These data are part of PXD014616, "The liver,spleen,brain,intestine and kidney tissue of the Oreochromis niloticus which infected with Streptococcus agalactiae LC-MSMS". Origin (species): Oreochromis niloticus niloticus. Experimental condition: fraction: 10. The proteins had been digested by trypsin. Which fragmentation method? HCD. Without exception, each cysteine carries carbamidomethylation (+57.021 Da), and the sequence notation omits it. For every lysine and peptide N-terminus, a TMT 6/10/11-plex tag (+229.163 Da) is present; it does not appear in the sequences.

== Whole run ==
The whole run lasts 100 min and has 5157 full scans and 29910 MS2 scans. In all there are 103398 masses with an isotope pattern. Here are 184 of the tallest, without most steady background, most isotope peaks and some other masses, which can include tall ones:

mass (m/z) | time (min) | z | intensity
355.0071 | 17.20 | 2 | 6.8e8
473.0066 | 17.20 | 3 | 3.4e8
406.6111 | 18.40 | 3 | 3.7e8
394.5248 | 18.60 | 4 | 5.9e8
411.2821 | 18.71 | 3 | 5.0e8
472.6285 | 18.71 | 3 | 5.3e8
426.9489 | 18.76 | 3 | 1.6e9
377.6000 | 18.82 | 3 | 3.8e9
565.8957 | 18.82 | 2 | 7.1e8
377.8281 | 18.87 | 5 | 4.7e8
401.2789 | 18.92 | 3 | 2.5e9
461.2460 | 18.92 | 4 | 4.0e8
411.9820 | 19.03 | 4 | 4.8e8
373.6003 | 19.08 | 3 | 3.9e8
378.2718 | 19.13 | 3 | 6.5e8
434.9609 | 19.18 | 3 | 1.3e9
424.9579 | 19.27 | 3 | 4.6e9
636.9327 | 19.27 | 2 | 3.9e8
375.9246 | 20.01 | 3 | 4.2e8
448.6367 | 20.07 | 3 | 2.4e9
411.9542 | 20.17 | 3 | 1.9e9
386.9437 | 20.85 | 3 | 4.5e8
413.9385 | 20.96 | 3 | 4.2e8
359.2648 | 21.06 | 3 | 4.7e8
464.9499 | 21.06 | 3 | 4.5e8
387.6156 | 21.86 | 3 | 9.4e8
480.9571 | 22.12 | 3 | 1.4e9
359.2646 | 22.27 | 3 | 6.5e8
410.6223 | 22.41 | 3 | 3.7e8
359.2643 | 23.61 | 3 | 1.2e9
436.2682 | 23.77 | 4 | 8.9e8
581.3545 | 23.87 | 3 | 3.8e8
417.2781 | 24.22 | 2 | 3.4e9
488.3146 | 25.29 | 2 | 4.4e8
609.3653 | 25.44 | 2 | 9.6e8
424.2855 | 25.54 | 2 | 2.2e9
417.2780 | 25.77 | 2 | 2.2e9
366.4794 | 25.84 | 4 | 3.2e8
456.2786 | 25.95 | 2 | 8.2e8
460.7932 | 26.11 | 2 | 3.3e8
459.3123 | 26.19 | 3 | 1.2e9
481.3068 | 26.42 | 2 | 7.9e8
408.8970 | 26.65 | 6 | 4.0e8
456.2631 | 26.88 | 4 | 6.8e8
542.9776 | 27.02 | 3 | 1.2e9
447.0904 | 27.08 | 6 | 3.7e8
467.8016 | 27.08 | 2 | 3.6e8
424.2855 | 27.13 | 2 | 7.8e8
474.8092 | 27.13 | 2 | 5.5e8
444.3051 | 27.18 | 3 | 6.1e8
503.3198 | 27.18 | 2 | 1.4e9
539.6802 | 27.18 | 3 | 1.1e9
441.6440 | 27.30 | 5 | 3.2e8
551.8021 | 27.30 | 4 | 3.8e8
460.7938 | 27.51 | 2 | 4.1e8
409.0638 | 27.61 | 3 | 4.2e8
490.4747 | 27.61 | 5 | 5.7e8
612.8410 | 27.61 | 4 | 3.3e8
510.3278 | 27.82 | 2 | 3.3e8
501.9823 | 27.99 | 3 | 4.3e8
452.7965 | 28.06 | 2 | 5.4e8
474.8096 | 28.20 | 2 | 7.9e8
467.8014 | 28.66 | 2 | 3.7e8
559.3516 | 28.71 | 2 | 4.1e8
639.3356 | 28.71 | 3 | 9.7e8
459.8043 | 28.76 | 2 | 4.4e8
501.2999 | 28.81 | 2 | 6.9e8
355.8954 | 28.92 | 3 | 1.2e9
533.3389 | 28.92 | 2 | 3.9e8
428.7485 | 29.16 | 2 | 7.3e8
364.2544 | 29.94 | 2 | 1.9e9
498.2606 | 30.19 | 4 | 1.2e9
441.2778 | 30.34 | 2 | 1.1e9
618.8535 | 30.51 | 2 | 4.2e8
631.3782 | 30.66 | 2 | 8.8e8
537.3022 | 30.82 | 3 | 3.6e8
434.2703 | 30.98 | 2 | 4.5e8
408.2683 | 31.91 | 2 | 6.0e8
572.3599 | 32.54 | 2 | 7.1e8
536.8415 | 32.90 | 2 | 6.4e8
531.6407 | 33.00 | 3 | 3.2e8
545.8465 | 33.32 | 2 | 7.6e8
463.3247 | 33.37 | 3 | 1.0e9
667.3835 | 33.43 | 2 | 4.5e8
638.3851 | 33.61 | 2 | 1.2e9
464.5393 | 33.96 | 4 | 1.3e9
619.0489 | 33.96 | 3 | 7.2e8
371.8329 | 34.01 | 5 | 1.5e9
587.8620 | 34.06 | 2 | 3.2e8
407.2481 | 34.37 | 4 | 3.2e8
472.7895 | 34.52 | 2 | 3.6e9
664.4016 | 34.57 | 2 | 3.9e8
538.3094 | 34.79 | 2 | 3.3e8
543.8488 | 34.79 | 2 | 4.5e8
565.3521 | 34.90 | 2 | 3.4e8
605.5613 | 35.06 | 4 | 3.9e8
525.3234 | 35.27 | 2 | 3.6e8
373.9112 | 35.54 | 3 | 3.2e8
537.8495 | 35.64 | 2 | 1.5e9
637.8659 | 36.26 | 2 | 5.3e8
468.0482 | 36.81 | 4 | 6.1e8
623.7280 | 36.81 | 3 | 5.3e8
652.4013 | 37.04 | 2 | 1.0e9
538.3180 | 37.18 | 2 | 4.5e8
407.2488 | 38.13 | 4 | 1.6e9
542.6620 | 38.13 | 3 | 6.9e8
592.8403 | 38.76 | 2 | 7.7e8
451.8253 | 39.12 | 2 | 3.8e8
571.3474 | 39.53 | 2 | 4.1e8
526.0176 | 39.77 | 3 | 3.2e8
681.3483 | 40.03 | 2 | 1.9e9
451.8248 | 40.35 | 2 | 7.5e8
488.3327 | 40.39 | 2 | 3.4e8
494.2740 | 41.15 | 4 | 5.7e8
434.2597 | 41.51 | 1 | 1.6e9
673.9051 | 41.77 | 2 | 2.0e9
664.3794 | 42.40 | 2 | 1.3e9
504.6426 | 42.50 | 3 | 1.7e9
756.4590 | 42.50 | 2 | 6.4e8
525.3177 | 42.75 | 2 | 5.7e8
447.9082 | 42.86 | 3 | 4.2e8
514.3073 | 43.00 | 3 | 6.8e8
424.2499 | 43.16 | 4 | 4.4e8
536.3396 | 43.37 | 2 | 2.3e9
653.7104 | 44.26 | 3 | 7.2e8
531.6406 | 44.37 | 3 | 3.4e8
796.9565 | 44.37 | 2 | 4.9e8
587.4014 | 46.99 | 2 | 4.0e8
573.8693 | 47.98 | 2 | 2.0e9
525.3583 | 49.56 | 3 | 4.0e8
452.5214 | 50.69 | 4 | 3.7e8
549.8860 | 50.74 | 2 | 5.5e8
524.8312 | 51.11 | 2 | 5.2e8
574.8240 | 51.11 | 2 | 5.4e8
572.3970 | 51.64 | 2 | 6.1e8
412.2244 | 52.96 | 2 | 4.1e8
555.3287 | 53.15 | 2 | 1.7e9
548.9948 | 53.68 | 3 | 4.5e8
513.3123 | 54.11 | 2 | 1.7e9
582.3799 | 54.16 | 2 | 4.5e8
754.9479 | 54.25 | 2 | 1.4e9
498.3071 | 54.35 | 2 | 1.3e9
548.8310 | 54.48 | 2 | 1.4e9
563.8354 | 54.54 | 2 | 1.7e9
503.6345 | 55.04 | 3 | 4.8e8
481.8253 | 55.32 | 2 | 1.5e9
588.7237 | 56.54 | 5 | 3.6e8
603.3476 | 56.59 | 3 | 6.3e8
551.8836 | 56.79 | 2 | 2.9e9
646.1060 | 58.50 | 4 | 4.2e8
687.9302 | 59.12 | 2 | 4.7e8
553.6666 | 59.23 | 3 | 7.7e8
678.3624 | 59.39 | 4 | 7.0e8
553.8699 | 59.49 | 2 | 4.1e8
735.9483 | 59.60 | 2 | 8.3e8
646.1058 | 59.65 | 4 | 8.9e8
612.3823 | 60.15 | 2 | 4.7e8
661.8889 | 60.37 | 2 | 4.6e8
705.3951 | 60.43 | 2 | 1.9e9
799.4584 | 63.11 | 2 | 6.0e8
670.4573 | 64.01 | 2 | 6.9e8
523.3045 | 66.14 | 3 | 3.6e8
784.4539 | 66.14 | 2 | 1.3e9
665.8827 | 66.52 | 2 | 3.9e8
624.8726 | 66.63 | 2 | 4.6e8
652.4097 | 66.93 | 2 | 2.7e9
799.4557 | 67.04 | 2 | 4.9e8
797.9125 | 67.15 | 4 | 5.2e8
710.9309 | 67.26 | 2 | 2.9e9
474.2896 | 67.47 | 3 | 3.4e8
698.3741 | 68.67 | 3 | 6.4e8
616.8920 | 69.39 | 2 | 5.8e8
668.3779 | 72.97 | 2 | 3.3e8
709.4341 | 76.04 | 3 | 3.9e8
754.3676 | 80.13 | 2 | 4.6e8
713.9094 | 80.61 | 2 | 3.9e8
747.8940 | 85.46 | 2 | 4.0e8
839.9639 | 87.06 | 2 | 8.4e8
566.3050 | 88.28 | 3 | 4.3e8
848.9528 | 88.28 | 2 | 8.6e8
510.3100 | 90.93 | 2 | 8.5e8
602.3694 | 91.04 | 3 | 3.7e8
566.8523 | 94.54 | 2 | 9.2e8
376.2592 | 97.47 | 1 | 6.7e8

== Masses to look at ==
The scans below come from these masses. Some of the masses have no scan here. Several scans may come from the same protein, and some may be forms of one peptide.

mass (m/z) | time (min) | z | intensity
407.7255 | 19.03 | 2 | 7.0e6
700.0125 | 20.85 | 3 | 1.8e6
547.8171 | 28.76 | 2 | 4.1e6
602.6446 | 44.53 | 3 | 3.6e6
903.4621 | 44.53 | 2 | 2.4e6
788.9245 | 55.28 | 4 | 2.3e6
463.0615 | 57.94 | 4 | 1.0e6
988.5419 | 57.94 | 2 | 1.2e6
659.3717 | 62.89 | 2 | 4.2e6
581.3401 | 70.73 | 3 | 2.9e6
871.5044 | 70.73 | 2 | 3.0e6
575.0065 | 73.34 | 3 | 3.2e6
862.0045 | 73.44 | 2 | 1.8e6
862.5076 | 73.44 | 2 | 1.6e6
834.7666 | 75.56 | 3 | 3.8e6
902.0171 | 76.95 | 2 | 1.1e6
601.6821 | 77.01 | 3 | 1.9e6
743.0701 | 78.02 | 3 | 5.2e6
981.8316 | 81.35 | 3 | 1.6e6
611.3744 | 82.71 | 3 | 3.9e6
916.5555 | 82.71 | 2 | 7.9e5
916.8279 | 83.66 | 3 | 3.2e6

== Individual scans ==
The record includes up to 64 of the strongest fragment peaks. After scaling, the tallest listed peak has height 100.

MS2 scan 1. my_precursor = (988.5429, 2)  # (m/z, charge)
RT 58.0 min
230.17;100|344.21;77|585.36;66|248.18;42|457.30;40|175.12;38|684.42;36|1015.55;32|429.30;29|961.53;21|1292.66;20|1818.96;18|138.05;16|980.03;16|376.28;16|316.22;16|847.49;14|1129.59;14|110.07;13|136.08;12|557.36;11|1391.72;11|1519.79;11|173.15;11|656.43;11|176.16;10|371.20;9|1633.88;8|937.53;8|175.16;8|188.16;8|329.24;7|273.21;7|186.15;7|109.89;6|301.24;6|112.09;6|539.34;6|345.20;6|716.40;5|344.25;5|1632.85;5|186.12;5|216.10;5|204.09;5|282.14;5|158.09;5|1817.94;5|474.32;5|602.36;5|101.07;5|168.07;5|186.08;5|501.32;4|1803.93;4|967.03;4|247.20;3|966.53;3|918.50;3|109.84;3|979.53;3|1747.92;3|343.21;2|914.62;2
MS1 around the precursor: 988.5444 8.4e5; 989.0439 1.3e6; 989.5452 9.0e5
Fragment assignments: cleaved tag 230.17; b1 344.21; b3 585.36; b2 457.30; y1 175.12; b4 684.42; y9 1015.55; a2 429.30; b6 961.53; y11 1292.66; precursor-NH3 2+ 980.03; a1 316.22; b5 847.49; y10 1129.59; imm. Y 136.08; a3 557.36; y12 1391.72; y13 1519.79; a4 656.43; y3-NH3 371.20; imm. R-NH3 112.09; y6 716.40; TN internal 216.10; y1-NH3 158.09; y5 602.36; imm. Q 101.07; y4 501.32; y8 918.50
Match: NIQVYNPTTNTLNVR - 0.99

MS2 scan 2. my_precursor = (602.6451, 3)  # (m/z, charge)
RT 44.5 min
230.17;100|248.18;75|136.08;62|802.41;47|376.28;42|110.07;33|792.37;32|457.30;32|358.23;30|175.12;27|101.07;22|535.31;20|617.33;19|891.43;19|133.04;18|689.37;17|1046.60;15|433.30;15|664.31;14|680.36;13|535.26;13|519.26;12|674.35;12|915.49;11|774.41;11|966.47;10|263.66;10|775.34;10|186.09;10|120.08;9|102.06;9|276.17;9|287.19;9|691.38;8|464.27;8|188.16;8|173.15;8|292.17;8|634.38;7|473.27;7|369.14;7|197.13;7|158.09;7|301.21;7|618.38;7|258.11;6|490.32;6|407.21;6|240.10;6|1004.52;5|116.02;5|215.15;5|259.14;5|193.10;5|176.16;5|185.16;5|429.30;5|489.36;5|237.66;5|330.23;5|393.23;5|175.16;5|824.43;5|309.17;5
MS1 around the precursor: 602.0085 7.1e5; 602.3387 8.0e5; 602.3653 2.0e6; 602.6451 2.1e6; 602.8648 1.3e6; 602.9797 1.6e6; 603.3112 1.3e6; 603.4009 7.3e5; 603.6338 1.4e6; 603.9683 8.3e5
Fragment assignments: cleaved tag 230.17; b5 802.41; y6 792.37; b2 457.30; b1 358.23; y1 175.12; imm. Q 101.07; b3 617.33; y7 891.43; imm. C(cam) 133.04; y5 664.31; y4 535.26; b4 674.35; b6 915.49; a5 774.41; y6-NH3 775.34; imm. E 102.06; y2 276.17; y1-NH3 158.09; y3 407.21; y8 1004.52; y2-NH3 259.14; a2 429.30; a1 330.23
Match: QVCGQLVQEQMTR - 0.99

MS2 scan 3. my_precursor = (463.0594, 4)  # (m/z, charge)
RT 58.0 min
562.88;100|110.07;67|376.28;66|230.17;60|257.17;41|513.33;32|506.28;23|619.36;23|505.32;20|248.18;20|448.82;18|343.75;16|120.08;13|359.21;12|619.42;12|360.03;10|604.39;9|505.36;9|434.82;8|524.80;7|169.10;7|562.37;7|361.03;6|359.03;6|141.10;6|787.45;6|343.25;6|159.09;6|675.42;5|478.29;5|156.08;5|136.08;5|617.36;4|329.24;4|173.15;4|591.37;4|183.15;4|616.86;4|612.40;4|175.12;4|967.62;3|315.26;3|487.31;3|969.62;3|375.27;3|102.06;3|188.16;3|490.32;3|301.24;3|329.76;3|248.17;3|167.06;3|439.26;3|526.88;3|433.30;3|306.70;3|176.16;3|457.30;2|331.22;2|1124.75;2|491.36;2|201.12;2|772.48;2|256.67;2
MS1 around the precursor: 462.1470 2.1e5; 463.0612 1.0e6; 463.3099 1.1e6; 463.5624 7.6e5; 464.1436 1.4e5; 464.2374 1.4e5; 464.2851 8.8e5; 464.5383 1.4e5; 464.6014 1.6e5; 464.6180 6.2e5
Fragment assignments: b6 2+ 562.88; imm. H 110.07; y1 376.28; cleaved tag 230.17; y2 2+ 257.17; y2 513.33; b4 2+ 448.82; b2 2+ 343.75; b7 2+ 619.42; b5 2+ 505.36; b1 329.24; y3 612.40; a1 301.24; PILD internal 439.26; y3 2+ 306.70; b6 1124.75
Match: VKPILDLVHK - 0.99

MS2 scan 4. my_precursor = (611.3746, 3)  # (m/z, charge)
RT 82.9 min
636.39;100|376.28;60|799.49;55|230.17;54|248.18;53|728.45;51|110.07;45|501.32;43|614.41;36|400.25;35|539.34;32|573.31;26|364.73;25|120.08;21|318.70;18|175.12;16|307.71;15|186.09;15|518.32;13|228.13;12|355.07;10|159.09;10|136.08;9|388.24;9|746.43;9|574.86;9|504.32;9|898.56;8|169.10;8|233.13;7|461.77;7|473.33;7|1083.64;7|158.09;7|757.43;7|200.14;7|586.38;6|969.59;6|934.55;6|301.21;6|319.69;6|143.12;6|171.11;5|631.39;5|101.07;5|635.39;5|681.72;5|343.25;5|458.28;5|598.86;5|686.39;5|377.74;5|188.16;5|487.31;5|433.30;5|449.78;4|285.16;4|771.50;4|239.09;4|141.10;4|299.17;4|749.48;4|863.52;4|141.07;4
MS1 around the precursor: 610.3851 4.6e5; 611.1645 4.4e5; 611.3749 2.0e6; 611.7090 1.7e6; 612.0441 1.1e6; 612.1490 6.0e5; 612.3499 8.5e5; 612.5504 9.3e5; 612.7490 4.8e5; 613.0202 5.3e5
Fragment assignments: y3 636.39; y1 376.28; b6 799.49; cleaved tag 230.17; b5 728.45; b3 501.32; b4 614.41; y2 539.34; y3 2+ 318.70; NA internal 186.09; LN internal 228.13; imm. Y 136.08; b2 388.24; b7 898.56; a3 473.33; b9 1083.64; NA-CO internal 158.09; LN-CO internal 200.14; b8 969.59; y6 934.55; b1 301.21; AV-CO internal 143.12; AV internal 171.11; NAV internal 285.16; a6 771.50; LNA internal 299.17; y4 749.48; y5 863.52
Match: ASLLNAVANLPYK - 0.99

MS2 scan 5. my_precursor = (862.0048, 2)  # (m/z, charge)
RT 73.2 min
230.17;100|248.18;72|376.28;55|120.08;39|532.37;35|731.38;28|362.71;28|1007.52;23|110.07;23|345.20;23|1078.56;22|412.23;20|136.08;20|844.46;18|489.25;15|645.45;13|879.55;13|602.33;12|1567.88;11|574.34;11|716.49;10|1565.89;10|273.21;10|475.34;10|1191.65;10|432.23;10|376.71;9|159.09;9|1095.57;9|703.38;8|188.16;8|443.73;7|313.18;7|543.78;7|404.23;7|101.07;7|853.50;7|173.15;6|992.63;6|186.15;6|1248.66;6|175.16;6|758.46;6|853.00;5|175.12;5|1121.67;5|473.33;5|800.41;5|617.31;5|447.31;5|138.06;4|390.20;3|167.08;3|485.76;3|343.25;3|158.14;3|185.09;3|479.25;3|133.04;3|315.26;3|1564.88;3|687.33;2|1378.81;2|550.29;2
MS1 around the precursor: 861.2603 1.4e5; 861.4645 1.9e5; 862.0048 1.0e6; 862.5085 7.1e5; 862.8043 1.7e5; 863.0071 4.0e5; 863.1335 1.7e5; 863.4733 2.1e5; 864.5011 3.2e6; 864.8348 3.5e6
Fragment assignments: cleaved tag 230.17; y1 376.28; y3 532.37; b5 731.38; b7 1007.52; b1 345.20; b8 1078.56; imm. Y 136.08; b6 844.46; b3 489.25; y4 645.45; y6 879.55; b4 602.33; a4 574.34; y5 716.49; y2 475.34; b9 1191.65; b2 432.23; a5 703.38; a2 404.23; precursor-H2O 2+ 13C 853.50; y7 992.63; b10 1248.66; precursor-H2O 2+ 853.00; y8 1121.67; y11 1378.81
Match: DSGIELYAIGVK - 0.99

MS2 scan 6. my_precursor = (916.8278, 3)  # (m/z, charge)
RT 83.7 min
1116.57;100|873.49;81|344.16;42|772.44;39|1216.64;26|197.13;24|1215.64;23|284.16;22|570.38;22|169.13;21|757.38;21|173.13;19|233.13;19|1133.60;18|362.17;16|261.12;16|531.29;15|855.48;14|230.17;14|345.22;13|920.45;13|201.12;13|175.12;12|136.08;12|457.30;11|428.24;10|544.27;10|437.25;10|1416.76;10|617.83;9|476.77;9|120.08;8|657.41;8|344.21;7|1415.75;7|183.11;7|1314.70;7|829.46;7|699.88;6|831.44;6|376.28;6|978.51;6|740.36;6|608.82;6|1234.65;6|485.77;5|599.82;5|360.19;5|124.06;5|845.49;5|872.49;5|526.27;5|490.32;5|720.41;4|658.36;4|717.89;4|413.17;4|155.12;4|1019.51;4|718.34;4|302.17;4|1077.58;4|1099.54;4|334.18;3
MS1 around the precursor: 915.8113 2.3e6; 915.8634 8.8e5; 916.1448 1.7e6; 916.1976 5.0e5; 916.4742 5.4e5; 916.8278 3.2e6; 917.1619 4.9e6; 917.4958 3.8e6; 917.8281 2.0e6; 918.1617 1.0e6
Fragment assignments: y10 1116.57; b6 873.49; TPY-H2O internal 344.16; b5 772.44; b9-H2O 1216.64; VP internal 197.13; y11 1215.64; TVT-H2O internal 284.16; b3 570.38; VP-CO internal 169.13; y7 757.38; LS-CO internal 173.13; PY-CO internal 233.13; b8 1133.60; TPY internal 362.17; PY internal 261.12; y5 531.29; b6-H2O 855.48; cleaved tag 230.17; y3 345.22; y8 920.45; LS internal 201.12; y1 175.12; imm. Y 136.08; b2 457.30; b11-H2O 1416.76; b4 657.41; b1 344.21; y13 1415.75; LS-H2O internal 183.11; y12 1314.70; y7-NH3 740.36; b9 1234.65; PVY internal 360.19; a6 845.49; PEGE internal 413.17; y9 1019.51; TVT internal 302.17; y10-NH3 1099.54
Match: NLLSN(+0.98)TPYTVTVVPVYPEGEGLR - 0.99

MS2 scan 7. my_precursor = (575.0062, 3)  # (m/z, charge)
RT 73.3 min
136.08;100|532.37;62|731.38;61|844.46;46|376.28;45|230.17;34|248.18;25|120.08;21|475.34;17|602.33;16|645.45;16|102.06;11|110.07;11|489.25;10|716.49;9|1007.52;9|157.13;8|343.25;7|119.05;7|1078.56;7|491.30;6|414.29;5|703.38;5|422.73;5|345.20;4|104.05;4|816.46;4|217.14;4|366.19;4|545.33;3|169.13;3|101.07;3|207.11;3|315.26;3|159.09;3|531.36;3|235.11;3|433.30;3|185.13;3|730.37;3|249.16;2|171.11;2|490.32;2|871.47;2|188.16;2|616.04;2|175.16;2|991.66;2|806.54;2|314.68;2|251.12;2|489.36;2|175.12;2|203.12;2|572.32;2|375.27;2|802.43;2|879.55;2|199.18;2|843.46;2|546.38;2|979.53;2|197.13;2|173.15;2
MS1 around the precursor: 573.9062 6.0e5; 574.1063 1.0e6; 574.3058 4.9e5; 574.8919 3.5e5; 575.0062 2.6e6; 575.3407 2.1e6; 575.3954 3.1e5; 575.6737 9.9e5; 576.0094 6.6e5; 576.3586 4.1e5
The same neutral mass as scan 5, at another charge and at about the same time. Shared peaks include scan 5's b7, b8, y1, y2, y3, y4, y5 and y6.
Fragment assignments: imm. Y 136.08; y3 532.37; b5 731.38; b6 844.46; y1 376.28; cleaved tag 230.17; y2 475.34; b4 602.33; y4 645.45; imm. E 102.06; b3 489.25; y5 716.49; b7 1007.52; AI-CO internal 157.13; b8 1078.56; a5 703.38; b1 345.20; a6 816.46; YA-CO internal 207.11; YA internal 235.11; AI internal 185.13; GI internal 171.11; y6 879.55; a7 979.53
Match: DSGIELYAIGVK - 0.99

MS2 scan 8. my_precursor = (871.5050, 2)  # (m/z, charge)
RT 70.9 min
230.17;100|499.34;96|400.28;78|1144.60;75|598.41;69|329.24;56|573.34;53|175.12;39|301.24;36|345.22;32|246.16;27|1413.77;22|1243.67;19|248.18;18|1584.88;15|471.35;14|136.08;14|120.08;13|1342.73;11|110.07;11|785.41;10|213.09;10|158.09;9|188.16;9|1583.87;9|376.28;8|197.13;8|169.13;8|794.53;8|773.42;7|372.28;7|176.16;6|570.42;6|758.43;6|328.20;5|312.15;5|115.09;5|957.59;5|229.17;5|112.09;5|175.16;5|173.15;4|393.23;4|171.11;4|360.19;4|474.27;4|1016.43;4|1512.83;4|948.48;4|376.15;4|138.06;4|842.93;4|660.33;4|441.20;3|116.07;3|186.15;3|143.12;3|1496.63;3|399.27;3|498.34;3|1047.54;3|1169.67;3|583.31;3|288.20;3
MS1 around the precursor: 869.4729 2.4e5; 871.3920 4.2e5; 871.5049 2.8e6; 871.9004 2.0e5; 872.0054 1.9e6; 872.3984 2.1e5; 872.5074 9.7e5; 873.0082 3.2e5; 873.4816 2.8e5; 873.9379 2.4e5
Fragment assignments: cleaved tag 230.17; b3 499.34; b2 400.28; y10 1144.60; b4 598.41; b1 329.24; y5 573.34; y1 175.12; a1 301.24; y3 345.22; y13 1413.77; y11 1243.67; a3 471.35; imm. Y 136.08; y12 1342.73; y7 785.41; PD internal 213.09; y1-NH3 158.09; VP internal 197.13; VP-CO internal 169.13; b6 794.53; a2 372.28; a4 570.42; y3-NH3 328.20; PDV internal 312.15; b7 957.59; imm. R-NH3 112.09; AV internal 171.11; PVY internal 360.19; y4 474.27; y8 948.48; YPD internal 376.15; PDVE internal 441.20; AV-CO internal 143.12; y9 1047.54; b9 1169.67; y2 288.20
Match: VAVVPVYPDVEGIR - 0.99

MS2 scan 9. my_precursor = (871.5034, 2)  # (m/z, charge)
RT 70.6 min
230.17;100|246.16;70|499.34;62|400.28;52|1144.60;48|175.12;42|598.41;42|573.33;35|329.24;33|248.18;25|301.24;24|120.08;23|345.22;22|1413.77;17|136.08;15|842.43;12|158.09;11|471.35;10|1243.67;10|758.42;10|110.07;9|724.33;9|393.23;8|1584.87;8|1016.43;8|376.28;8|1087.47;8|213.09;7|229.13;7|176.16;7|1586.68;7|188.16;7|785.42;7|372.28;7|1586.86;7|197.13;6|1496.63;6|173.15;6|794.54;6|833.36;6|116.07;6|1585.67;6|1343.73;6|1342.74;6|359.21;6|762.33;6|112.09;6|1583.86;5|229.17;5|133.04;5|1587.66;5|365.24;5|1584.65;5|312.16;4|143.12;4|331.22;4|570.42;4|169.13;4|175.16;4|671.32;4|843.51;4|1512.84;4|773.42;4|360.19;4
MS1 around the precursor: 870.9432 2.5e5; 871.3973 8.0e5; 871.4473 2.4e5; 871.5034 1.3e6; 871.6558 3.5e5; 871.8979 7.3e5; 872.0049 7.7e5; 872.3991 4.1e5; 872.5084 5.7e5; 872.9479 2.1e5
The same precursor as scan 8 and at about the same time. The peaks in common include scan 8's y1, y3, y5, y7, y10, y11, y12 and y13.
Fragment assignments: cleaved tag 230.17; b3 499.34; b2 400.28; y10 1144.60; y1 175.12; b4 598.41; y5 573.33; b1 329.24; a1 301.24; y3 345.22; y13 1413.77; imm. Y 136.08; y1-NH3 158.09; a3 471.35; y11 1243.67; PD internal 213.09; y7 785.42; a2 372.28; VP internal 197.13; b6 794.54; y12 13C 1343.73; y12 1342.74; imm. R-NH3 112.09; PDV internal 312.16; a4 570.42; VP-CO internal 169.13; PVY internal 360.19
Match: VAVVPVYPDVEGIR - 0.99
Probably mixed in: YCGNYEAFFDAR/2 at m/z 871.39, with y2 246.16; b4 724.33; b6 1016.43; b7 1087.47; b10 1496.63

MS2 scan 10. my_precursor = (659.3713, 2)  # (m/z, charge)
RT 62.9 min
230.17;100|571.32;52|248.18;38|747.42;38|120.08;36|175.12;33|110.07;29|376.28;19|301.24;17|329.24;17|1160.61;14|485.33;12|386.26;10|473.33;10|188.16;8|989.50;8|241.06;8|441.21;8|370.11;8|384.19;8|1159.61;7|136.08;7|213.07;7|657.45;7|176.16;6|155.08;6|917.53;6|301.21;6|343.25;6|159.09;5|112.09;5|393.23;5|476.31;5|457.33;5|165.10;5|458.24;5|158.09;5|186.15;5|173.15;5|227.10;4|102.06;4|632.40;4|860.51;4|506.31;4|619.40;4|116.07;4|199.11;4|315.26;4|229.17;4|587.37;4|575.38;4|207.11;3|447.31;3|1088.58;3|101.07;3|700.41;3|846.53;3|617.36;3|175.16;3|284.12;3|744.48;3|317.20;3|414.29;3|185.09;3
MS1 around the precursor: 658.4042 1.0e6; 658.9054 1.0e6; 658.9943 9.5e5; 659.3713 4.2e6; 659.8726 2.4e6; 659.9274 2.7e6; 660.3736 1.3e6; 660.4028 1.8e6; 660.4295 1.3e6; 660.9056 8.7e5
Fragment assignments: cleaved tag 230.17; y5 571.32; b5 747.42; imm. F 120.08; y1 175.12; a1 301.24; b1 329.24; b3 485.33; b2 386.26; y9 989.50; y4-NH3 441.21; y3-NH3 384.19; GP internal 155.08; b7 917.53; imm. R-NH3 112.09; a3 457.33; y4 458.24; y1-NH3 158.09; PE internal 227.10; imm. E 102.06; b4 632.40; b6 860.51; PE-CO internal 199.11; GPE internal 284.12
Match: VGVFDIGPER - 0.99

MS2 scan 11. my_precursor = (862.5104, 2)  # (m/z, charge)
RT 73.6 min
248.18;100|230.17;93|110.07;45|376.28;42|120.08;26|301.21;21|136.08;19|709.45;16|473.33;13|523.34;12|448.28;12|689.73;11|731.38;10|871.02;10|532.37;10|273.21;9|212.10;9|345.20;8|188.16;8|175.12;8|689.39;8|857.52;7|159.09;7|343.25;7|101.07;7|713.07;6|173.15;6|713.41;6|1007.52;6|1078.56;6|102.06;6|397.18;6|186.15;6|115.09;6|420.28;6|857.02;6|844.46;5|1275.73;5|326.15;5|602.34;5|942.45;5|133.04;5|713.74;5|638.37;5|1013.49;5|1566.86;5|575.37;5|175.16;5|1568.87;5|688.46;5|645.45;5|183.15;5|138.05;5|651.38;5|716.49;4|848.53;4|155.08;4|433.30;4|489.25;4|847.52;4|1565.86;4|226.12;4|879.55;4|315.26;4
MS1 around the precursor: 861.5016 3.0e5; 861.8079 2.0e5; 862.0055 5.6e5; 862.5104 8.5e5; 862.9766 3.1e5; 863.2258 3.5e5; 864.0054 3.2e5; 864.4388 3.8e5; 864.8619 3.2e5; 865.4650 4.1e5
Fragment assignments: cleaved tag 230.17; y1 376.28; imm. Y 136.08; b5 731.38; y3 532.37; b1 345.20; b7 1007.52; b8 1078.56; imm. E 102.06; b6 844.46; b4 602.34; y4 645.45; y5 716.49; b3 489.25; y6 879.55
Match: DSGIELYAIGVK picked at isotope +1 - 0.99

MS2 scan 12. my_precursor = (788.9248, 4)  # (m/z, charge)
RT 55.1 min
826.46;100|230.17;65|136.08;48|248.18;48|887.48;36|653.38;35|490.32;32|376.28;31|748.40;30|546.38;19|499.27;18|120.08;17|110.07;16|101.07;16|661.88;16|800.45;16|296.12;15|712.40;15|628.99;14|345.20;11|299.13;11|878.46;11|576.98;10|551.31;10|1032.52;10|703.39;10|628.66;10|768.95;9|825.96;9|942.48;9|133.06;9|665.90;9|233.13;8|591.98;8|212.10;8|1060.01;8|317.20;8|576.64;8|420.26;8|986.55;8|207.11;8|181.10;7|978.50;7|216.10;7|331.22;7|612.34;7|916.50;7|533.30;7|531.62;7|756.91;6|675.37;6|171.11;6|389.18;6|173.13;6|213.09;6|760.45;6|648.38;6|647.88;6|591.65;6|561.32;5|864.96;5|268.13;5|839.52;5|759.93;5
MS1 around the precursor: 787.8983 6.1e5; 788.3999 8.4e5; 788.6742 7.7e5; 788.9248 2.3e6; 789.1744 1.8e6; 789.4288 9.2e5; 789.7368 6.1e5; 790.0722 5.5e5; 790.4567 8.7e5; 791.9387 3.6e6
Fragment assignments: b11 2+ 826.46; cleaved tag 230.17; imm. Y 136.08; y5 887.48; y3 653.38; y2 490.32; y1 376.28; imm. F 120.08; imm. H 110.07; imm. Q 101.07; b8 2+ 661.88; y4 800.45; b9 2+ 712.40; b1 345.20; b11 3+ 551.31; b9-H2O 2+ 703.39; b10 2+ 768.95; a1 317.20; b3 2+ 420.26; y6 986.55; SQ internal 216.10; b7 2+ 612.34; b13-H2O 2+ 916.50; b5 2+ 533.30; DP internal 213.09; y13 2+ 864.96; b3 839.52; b10-H2O 2+ 759.93
Match: DHKPETGVTLDPTSQTVSFYNK picked at isotope +1 - 0.85; DHKPETGVTLDPTSQ(+0.98)TVSFYNK - 0.10

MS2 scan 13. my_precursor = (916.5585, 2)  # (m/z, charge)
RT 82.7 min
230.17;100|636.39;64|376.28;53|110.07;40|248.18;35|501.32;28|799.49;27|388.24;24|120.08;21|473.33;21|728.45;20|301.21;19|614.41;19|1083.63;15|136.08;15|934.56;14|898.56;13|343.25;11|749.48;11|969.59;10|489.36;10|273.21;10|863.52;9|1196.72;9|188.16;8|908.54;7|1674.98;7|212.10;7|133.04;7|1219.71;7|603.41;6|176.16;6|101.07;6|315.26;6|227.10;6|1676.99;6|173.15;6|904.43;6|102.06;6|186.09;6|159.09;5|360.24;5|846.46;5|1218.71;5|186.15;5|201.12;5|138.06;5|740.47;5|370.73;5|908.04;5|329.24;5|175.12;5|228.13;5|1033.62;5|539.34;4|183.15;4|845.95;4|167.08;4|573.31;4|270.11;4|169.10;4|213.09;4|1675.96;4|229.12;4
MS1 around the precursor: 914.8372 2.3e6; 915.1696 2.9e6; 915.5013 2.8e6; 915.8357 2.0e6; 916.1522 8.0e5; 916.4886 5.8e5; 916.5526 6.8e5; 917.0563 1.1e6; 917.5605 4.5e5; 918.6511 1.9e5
Same neutral mass as scan 4, in a different charge state and at about the same time. Shared peaks include scan 4's b8, b9, y1, y2, y3, y4, y5 and y6.
Fragment assignments: cleaved tag 230.17; y3 636.39; y1 376.28; b3 501.32; b6 799.49; b2 388.24; a3 473.33; b5 728.45; b1 301.21; b4 614.41; b9 1083.63; imm. Y 136.08; y6 934.56; b7 898.56; y4 749.48; b8 969.59; a1 273.21; y5 863.52; b10 1196.72; precursor-NH3 2+ 13C 908.54; y9 13C 1219.71; NA internal 186.09; a2 360.24; y9 1218.71; SL internal 201.12; precursor-NH3 2+ 908.04; LN internal 228.13; y7 1033.62; y2 539.34
Match: ASLLNAVANLPYK - 0.99
Probably mixed in: VEDMAELTCLNEASVLHNLK/3 at m/z 915.48, with y2 489.36; b3 573.31; y3 603.41; y4 740.47; b6 904.43

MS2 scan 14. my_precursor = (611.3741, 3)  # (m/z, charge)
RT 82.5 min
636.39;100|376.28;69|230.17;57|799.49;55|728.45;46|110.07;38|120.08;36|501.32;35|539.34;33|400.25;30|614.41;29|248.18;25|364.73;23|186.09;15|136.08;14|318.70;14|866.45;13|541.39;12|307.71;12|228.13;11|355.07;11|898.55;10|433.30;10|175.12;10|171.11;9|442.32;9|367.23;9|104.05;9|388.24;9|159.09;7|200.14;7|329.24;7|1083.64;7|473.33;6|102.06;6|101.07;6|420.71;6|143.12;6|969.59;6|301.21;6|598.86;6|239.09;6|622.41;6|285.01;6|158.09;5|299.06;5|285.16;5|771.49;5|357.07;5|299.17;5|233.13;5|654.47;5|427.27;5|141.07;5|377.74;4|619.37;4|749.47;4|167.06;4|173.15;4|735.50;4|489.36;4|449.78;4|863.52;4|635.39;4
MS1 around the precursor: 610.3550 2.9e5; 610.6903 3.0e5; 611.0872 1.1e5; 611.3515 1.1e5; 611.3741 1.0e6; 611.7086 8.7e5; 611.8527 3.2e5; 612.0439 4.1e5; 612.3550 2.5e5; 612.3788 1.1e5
Same precursor as scan 4 and at about the same time. Recurring here: that scan's b8, b9, y1, y2, y3, y3 2+, y4 and y5.
Fragment assignments: y3 636.39; y1 376.28; cleaved tag 230.17; b6 799.49; b5 728.45; b3 501.32; y2 539.34; b4 614.41; NA internal 186.09; imm. Y 136.08; y3 2+ 318.70; LN internal 228.13; b7 898.55; AV internal 171.11; b2 388.24; LN-CO internal 200.14; b9 1083.64; a3 473.33; AV-CO internal 143.12; b8 969.59; b1 301.21; NA-CO internal 158.09; NAV internal 285.16; a6 771.49; LNA internal 299.17; y4 749.47; y5 863.52
Match: ASLLNAVANLPYK - 0.99

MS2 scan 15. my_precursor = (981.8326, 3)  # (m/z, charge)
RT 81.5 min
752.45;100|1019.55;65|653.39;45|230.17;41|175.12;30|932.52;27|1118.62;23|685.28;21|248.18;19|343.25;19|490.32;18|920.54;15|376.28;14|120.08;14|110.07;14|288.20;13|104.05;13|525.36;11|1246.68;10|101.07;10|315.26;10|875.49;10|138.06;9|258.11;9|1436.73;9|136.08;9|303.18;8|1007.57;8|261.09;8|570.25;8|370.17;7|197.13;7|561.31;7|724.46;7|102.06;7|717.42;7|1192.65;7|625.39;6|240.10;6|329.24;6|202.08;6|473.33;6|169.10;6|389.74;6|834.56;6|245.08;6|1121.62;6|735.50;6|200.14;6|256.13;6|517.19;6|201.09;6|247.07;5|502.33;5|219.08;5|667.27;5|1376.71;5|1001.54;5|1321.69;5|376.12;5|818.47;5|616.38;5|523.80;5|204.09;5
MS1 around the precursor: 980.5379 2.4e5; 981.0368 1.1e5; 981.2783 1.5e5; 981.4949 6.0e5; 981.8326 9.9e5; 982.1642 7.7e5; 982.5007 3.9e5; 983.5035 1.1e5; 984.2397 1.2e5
Fragment assignments: b4 752.45; y10 1019.55; b3 653.39; cleaved tag 230.17; y1 175.12; y9 932.52; y11 1118.62; b1 343.25; b2 490.32; b6 920.54; imm. F 120.08; y2 288.20; imm. M 104.05; y12 1246.68; imm. Q 101.07; a1 315.26; y8 875.49; EQ internal 258.11; b12 1436.73; imm. Y 136.08; b7 1007.57; ME internal 261.09; PASGG internal 370.17; VP internal 197.13; a4 724.46; imm. E 102.06; y6 717.42; b10 1192.65; a3 625.39; EQ-H2O internal 240.10; SGG internal 202.08; PA internal 169.10; ED internal 245.08; b9 1121.62; PAS internal 256.13; AE internal 201.09; DM internal 247.07; y4 502.33; DM-CO internal 219.08; y10-H2O 1001.54; b11 1321.69; EDM internal 376.12; y7 818.47; y5 616.38
Match: IFYVPASGGAEDMEQVSGGTTNTILR picked at isotope +1 - 0.99

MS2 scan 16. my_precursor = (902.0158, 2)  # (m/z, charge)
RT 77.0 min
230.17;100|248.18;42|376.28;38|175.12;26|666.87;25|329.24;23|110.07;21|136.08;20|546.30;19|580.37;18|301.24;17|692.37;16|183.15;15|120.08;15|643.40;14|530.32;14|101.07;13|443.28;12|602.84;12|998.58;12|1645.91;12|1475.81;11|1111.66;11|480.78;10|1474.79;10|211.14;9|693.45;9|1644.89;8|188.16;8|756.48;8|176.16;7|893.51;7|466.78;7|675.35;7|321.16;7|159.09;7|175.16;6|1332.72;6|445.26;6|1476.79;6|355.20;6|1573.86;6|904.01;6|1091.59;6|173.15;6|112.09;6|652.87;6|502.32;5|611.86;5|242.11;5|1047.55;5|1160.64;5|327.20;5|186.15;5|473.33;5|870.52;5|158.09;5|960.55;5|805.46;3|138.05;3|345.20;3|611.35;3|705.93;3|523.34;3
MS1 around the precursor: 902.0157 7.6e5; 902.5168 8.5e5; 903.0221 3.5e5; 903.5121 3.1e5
Fragment assignments: cleaved tag 230.17; y1 175.12; b1 329.24; imm. Y 136.08; a1 301.24; y6 692.37; b4 643.40; b3 530.32; imm. Q 101.07; b2 443.28; b7 998.58; b8 1111.66; y13 1474.79; b5 756.48; precursor-NH3 2+ 893.51; y6-NH3 675.35; y2-NH3 321.16; IPSG internal 355.20; imm. R-NH3 112.09; a3 502.32; PSG internal 242.11; y9 1047.55; y10 1160.64; b6 870.52; y1-NH3 158.09; y7 805.46
Match: VNSLLNQIPSGIYR - 0.99

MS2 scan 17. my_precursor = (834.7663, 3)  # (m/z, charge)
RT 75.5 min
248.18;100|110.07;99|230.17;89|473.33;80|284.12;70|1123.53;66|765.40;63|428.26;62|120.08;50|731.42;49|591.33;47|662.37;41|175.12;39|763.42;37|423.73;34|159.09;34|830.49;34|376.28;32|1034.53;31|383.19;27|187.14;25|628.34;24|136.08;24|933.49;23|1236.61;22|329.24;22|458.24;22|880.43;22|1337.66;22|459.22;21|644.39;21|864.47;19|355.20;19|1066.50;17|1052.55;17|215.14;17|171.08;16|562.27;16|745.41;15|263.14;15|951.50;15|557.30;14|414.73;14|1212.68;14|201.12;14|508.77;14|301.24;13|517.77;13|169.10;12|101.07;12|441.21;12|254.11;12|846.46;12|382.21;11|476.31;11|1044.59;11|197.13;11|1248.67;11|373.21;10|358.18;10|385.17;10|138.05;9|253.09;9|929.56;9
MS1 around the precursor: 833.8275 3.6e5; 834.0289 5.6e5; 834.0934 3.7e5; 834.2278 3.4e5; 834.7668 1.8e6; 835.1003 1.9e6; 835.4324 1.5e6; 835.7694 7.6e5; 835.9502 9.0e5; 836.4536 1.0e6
Fragment assignments: imm. H 110.07; cleaved tag 230.17; EGP internal 284.12; y10 1123.53; y7 765.40; y4 428.26; imm. F 120.08; b3 591.33; b4 662.37; y1 175.12; b5 763.42; imm. W 159.09; b8-H2O 1034.53; EGPV internal 383.19; TL-CO internal 187.14; y6 628.34; b7-H2O 933.49; y11 1236.61; b1 329.24; TIGW internal 458.24; y8 880.43; y12 1337.66; b6 864.47; y9 1066.50; b8 1052.55; TL internal 215.14; y10 2+ 562.27; b5-H2O 745.41; b7 951.50; y5 557.30; a1 301.24; b6-H2O 846.46; b2 476.31; PV internal 197.13; b10-H2O 1248.67; DH internal 253.09
Match: VFDATTSTLTIGWDHAEGPVR - 0.99

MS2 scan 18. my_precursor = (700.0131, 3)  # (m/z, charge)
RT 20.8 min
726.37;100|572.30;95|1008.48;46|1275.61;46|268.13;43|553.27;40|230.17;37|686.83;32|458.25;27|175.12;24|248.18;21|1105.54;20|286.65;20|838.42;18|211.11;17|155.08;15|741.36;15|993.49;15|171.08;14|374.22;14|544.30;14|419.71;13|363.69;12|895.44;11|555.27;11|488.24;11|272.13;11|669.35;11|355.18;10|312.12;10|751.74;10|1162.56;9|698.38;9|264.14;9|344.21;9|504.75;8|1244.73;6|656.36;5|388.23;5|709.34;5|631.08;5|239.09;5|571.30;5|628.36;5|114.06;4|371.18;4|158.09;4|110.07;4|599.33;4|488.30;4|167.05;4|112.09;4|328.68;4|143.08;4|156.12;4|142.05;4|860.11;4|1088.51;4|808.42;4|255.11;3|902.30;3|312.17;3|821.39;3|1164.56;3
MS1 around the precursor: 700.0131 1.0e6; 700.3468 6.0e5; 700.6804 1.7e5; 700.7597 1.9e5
Fragment assignments: b5 726.37; b3 572.30; y10 1008.48; y13 1275.61; GPP(+15.99) internal 268.13; y11 2+ 553.27; cleaved tag 230.17; y14 2+ 686.83; b2 458.25; y1 175.12; y11 1105.54; y8 838.42; PP(+15.99) internal 211.11; PG internal 155.08; y7 741.36; b8 993.49; P(+15.99)G internal 171.08; a3 544.30; y8 2+ 419.71; y9 895.44; b3-NH3 555.27; b4 669.35; y12 1162.56; a5 698.38; b1 344.21; y10 2+ 504.75; b5-NH3 709.34; y5 571.30; y7 2+ 371.18; y1-NH3 158.09; imm. R-NH3 112.09; P(+15.99)G-CO internal 143.08; y11-NH3 1088.51; y3-NH3 312.17; y8-NH3 821.39
Match: NNNPGPP(+15.99)GPP(+15.99)GPP(+15.99)GNQGPR - 0.75; anything else - 0.25

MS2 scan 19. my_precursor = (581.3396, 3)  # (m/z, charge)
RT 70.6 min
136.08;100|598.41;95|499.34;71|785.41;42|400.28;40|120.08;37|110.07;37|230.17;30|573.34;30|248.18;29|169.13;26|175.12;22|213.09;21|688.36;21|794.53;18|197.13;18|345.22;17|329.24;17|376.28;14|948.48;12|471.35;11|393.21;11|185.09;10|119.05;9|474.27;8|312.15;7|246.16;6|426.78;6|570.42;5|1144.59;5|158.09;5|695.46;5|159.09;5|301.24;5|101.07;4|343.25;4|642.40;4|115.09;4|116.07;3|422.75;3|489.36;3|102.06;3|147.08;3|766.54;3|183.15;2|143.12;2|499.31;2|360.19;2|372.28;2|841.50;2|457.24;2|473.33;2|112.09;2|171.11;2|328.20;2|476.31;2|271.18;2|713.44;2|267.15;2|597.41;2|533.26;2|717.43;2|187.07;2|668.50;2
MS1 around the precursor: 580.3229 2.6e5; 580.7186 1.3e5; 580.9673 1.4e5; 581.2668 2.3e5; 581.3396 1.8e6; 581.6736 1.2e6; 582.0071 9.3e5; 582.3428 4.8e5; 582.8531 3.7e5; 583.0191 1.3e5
The same neutral mass as scan 8, at another charge and at about the same time. Shared peaks include that scan's b6, y1, y3, y4, y5, y7, y8 and y10.
Fragment assignments: imm. Y 136.08; b4 598.41; b3 499.34; y7 785.41; b2 400.28; cleaved tag 230.17; y5 573.34; VP-CO internal 169.13; y1 175.12; PD internal 213.09; y6 688.36; b6 794.53; VP internal 197.13; y3 345.22; b1 329.24; y8 948.48; a3 471.35; y7 2+ 393.21; PD-CO internal 185.09; y4 474.27; PDV internal 312.15; a4 570.42; y10 1144.59; y1-NH3 158.09; b5 695.46; a1 301.24; imm. E 102.06; a6 766.54; AV-CO internal 143.12; PVY internal 360.19; a2 372.28; y4-NH3 457.24; imm. R-NH3 112.09; AV internal 171.11; y3-NH3 328.20; y2-NH3 271.18; EG internal 187.07
Match: VAVVPVYPDVEGIR - 0.99

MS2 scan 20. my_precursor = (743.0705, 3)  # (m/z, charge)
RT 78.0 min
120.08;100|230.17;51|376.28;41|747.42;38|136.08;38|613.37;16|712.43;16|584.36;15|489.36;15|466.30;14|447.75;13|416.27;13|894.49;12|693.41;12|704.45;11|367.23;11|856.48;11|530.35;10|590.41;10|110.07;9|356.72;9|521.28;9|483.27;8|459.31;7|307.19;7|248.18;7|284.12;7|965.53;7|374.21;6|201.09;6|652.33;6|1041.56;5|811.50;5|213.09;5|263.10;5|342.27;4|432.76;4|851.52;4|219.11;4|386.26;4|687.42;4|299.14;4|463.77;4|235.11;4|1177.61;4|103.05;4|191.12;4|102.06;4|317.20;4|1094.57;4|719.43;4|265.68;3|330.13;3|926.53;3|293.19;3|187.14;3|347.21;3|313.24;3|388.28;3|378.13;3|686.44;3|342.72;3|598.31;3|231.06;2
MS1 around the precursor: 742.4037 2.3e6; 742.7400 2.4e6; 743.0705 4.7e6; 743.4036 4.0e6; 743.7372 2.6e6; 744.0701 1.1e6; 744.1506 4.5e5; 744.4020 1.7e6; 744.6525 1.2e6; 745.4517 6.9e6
Fragment assignments: imm. F 120.08; cleaved tag 230.17; y1 376.28; b3 613.37; b4 712.43; y2 489.36; b2 466.30; y4 704.45; b1 367.23; y3 590.41; imm. H 110.07; b4 2+ 356.72; b7 2+ 521.28; b3 2+ 307.19; b9 2+ 652.33; b7 1041.56; b5 811.50; DF internal 263.10; y5 851.52; AF internal 219.11; y4-NH3 687.42; b6 2+ 463.77; DF-CO internal 235.11; AF-CO internal 191.12; VDD internal 330.13; b6 926.53; DDF internal 378.13; y4-H2O 686.44; DD internal 231.06
Match: HVFVVDDFDAFNTIK picked at isotope +2 - 0.99

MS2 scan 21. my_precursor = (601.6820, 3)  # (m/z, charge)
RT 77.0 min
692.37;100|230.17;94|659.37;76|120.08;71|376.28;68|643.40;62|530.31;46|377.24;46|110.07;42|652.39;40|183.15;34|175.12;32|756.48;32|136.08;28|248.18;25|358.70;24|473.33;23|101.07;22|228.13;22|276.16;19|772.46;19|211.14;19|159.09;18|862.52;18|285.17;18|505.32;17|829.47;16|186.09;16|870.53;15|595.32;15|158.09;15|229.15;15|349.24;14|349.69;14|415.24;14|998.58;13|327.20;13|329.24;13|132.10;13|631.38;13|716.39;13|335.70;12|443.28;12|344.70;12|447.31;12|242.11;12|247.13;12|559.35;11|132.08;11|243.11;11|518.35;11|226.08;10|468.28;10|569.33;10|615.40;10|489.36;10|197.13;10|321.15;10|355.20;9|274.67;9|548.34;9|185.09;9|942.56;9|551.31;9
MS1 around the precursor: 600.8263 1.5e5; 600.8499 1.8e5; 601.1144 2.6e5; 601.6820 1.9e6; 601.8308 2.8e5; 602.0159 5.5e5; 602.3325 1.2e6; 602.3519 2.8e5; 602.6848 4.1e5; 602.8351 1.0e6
The same neutral mass as scan 16, in a different charge state and at about the same time. Shared peaks include that scan's b2, b3, b4, b5, b6, b7, y1 and y6.
Fragment assignments: y6 692.37; cleaved tag 230.17; b4 643.40; b3 530.31; y1 175.12; b5 756.48; imm. Y 136.08; imm. Q 101.07; b6 870.53; y5 595.32; y1-NH3 158.09; b7 998.58; b1 329.24; b2 443.28; PSG internal 242.11; a4 615.40; y2-NH3 321.15; IPSG internal 355.20
Match: VNSLLNQIPSGIYR - 0.99
Probably mixed in: THTFLLPIFEK/3 at m/z 602.03, with y1 376.28; b2 468.28; y2 505.32; b3 569.33; y3 652.39; b4 716.39; b5 829.47; y5 862.52; b6 942.56

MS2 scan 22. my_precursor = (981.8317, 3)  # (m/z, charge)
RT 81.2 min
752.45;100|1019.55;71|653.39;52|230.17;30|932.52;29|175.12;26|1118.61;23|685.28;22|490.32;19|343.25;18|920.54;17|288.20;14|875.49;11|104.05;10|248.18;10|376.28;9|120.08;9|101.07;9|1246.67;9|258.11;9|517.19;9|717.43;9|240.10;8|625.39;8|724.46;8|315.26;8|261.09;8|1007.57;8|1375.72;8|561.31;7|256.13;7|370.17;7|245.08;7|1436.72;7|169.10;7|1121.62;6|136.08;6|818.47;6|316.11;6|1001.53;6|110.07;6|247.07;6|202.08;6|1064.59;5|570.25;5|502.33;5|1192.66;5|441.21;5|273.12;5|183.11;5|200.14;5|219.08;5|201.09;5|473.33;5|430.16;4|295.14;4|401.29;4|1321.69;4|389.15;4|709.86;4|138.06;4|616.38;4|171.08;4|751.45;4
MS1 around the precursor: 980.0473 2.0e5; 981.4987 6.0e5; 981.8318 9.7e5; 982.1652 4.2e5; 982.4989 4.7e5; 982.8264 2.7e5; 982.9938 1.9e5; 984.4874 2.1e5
Fragment assignments: b4 752.45; y10 1019.55; b3 653.39; cleaved tag 230.17; y9 932.52; y1 175.12; y11 1118.61; b2 490.32; b1 343.25; b6 920.54; y2 288.20; y8 875.49; imm. M 104.05; imm. F 120.08; imm. Q 101.07; y12 1246.67; EQ internal 258.11; y6 717.43; EQ-H2O internal 240.10; a3 625.39; a4 724.46; a1 315.26; ME internal 261.09; b7 1007.57; y13 1375.72; PAS internal 256.13; PASGG internal 370.17; ED internal 245.08; b12 1436.72; PA internal 169.10; b9 1121.62; imm. Y 136.08; y7 818.47; AED internal 316.11; y10-H2O 1001.53; DM internal 247.07; SGG internal 202.08; b8 1064.59; y4 502.33; b10 1192.66; PASGGA internal 441.21; ASGG internal 273.12; DM-CO internal 219.08; AE internal 201.09; y3 401.29; b11 1321.69; MEQ internal 389.15; y5 616.38
Match: IFYVPASGGAEDMEQVSGGTTNTILR picked at isotope +1 - 0.99

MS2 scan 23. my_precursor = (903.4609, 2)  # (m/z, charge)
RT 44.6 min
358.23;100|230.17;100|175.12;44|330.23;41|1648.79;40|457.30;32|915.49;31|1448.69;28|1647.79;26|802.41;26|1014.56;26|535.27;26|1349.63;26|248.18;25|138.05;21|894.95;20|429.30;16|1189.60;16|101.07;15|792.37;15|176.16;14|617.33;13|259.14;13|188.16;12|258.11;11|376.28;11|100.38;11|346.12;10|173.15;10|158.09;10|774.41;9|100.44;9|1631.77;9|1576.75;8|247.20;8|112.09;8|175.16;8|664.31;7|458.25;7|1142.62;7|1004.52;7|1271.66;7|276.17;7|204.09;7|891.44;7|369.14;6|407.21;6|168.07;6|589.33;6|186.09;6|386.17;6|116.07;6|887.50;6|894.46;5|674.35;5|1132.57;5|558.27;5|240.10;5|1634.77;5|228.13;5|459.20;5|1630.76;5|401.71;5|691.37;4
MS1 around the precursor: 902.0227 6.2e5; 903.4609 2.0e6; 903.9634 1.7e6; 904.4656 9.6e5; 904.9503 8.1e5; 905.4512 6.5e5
The same neutral mass as scan 2, at another charge and at about the same time. Recurring here: scan 2's y1, y2, y3, y4, y5, y6, y7 and y8.
Fragment assignments: b1 358.23; cleaved tag 230.17; y1 175.12; a1 330.23; b2 457.30; b6 915.49; y12 1448.69; b5 802.41; b7 1014.56; y4 535.27; y11 1349.63; precursor-NH3 2+ 894.95; a2 429.30; y10 1189.60; imm. Q 101.07; y6 792.37; b3 617.33; y2-NH3 259.14; QE internal 258.11; CGQ internal 346.12; y1-NH3 158.09; a5 774.41; imm. R-NH3 112.09; y5 664.31; b8 1142.62; y8 1004.52; b9 1271.66; y2 276.17; y7 891.44; y3 407.21; a3 589.33; GQ internal 186.09; QEQ internal 386.17; a6 887.50; precursor-H2O 2+ 894.46; b4 674.35; y9 1132.57; y9-NH3 2+ 558.27; QE-H2O internal 240.10; VQ internal 228.13; CGQL internal 459.20
Match: QVCGQLVQEQMTR - 0.99

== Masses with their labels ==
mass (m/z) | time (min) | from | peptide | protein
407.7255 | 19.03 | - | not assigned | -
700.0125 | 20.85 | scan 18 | NNNPGPP(+15.99)GPP(+15.99)GPP(+15.99)GNQGPR (uncertain) | col12a1b, if the peptide is right
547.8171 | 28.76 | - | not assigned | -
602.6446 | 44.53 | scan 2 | QVCGQLVQEQMTR | col12a1b
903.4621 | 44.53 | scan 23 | QVCGQLVQEQMTR | col12a1b
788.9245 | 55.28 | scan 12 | DHKPETGVTLDPTSQTVSFYNK picked at isotope +1 | col12a1b
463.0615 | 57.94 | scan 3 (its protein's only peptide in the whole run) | VKPILDLVHK | NUP188 (rests on one peptide)
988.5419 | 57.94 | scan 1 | NIQVYNPTTNTLNVR | col12a1b
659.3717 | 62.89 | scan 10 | VGVFDIGPER | col12a1b
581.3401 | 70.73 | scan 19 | VAVVPVYPDVEGIR | col12a1b
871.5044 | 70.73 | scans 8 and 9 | VAVVPVYPDVEGIR | col12a1b
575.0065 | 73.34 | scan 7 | DSGIELYAIGVK | col12a1b
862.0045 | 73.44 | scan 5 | DSGIELYAIGVK | col12a1b
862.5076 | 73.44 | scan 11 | DSGIELYAIGVK picked at isotope +1 | col12a1b
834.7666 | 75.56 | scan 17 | VFDATTSTLTIGWDHAEGPVR | col12a1b
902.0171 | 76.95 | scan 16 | VNSLLNQIPSGIYR | col12a1b
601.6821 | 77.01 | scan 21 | VNSLLNQIPSGIYR | col12a1b
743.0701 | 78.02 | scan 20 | HVFVVDDFDAFNTIK picked at isotope +2 | col12a1b
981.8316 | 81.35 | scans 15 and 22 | IFYVPASGGAEDMEQVSGGTTNTILR picked at isotope +1 | col12a1b
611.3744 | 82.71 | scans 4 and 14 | ASLLNAVANLPYK | col12a1b
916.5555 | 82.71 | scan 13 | ASLLNAVANLPYK | col12a1b
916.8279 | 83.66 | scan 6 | NLLSN(+0.98)TPYTVTVVPVYPEGEGLR | col12a1b

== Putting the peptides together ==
- Scans 1, 2, 4, 5, 6, 7, 8, 9, 10, 11, 12, 13, 14, 15, 16, 17, 19, 20, 21, 22 and 23: 12 peptides of Collagen alpha-1(XII) chain (col12a1b, A0A669DHB9). These scans cover residues 1150-1159, 1184-1196, 1249-1260, 2195-2208, 2340-2388, 2403-2417, 2497-2517, 2940-2954, 3058-3079 and 3275-3301 of its 3442 residues. Scan 18 may belong here too.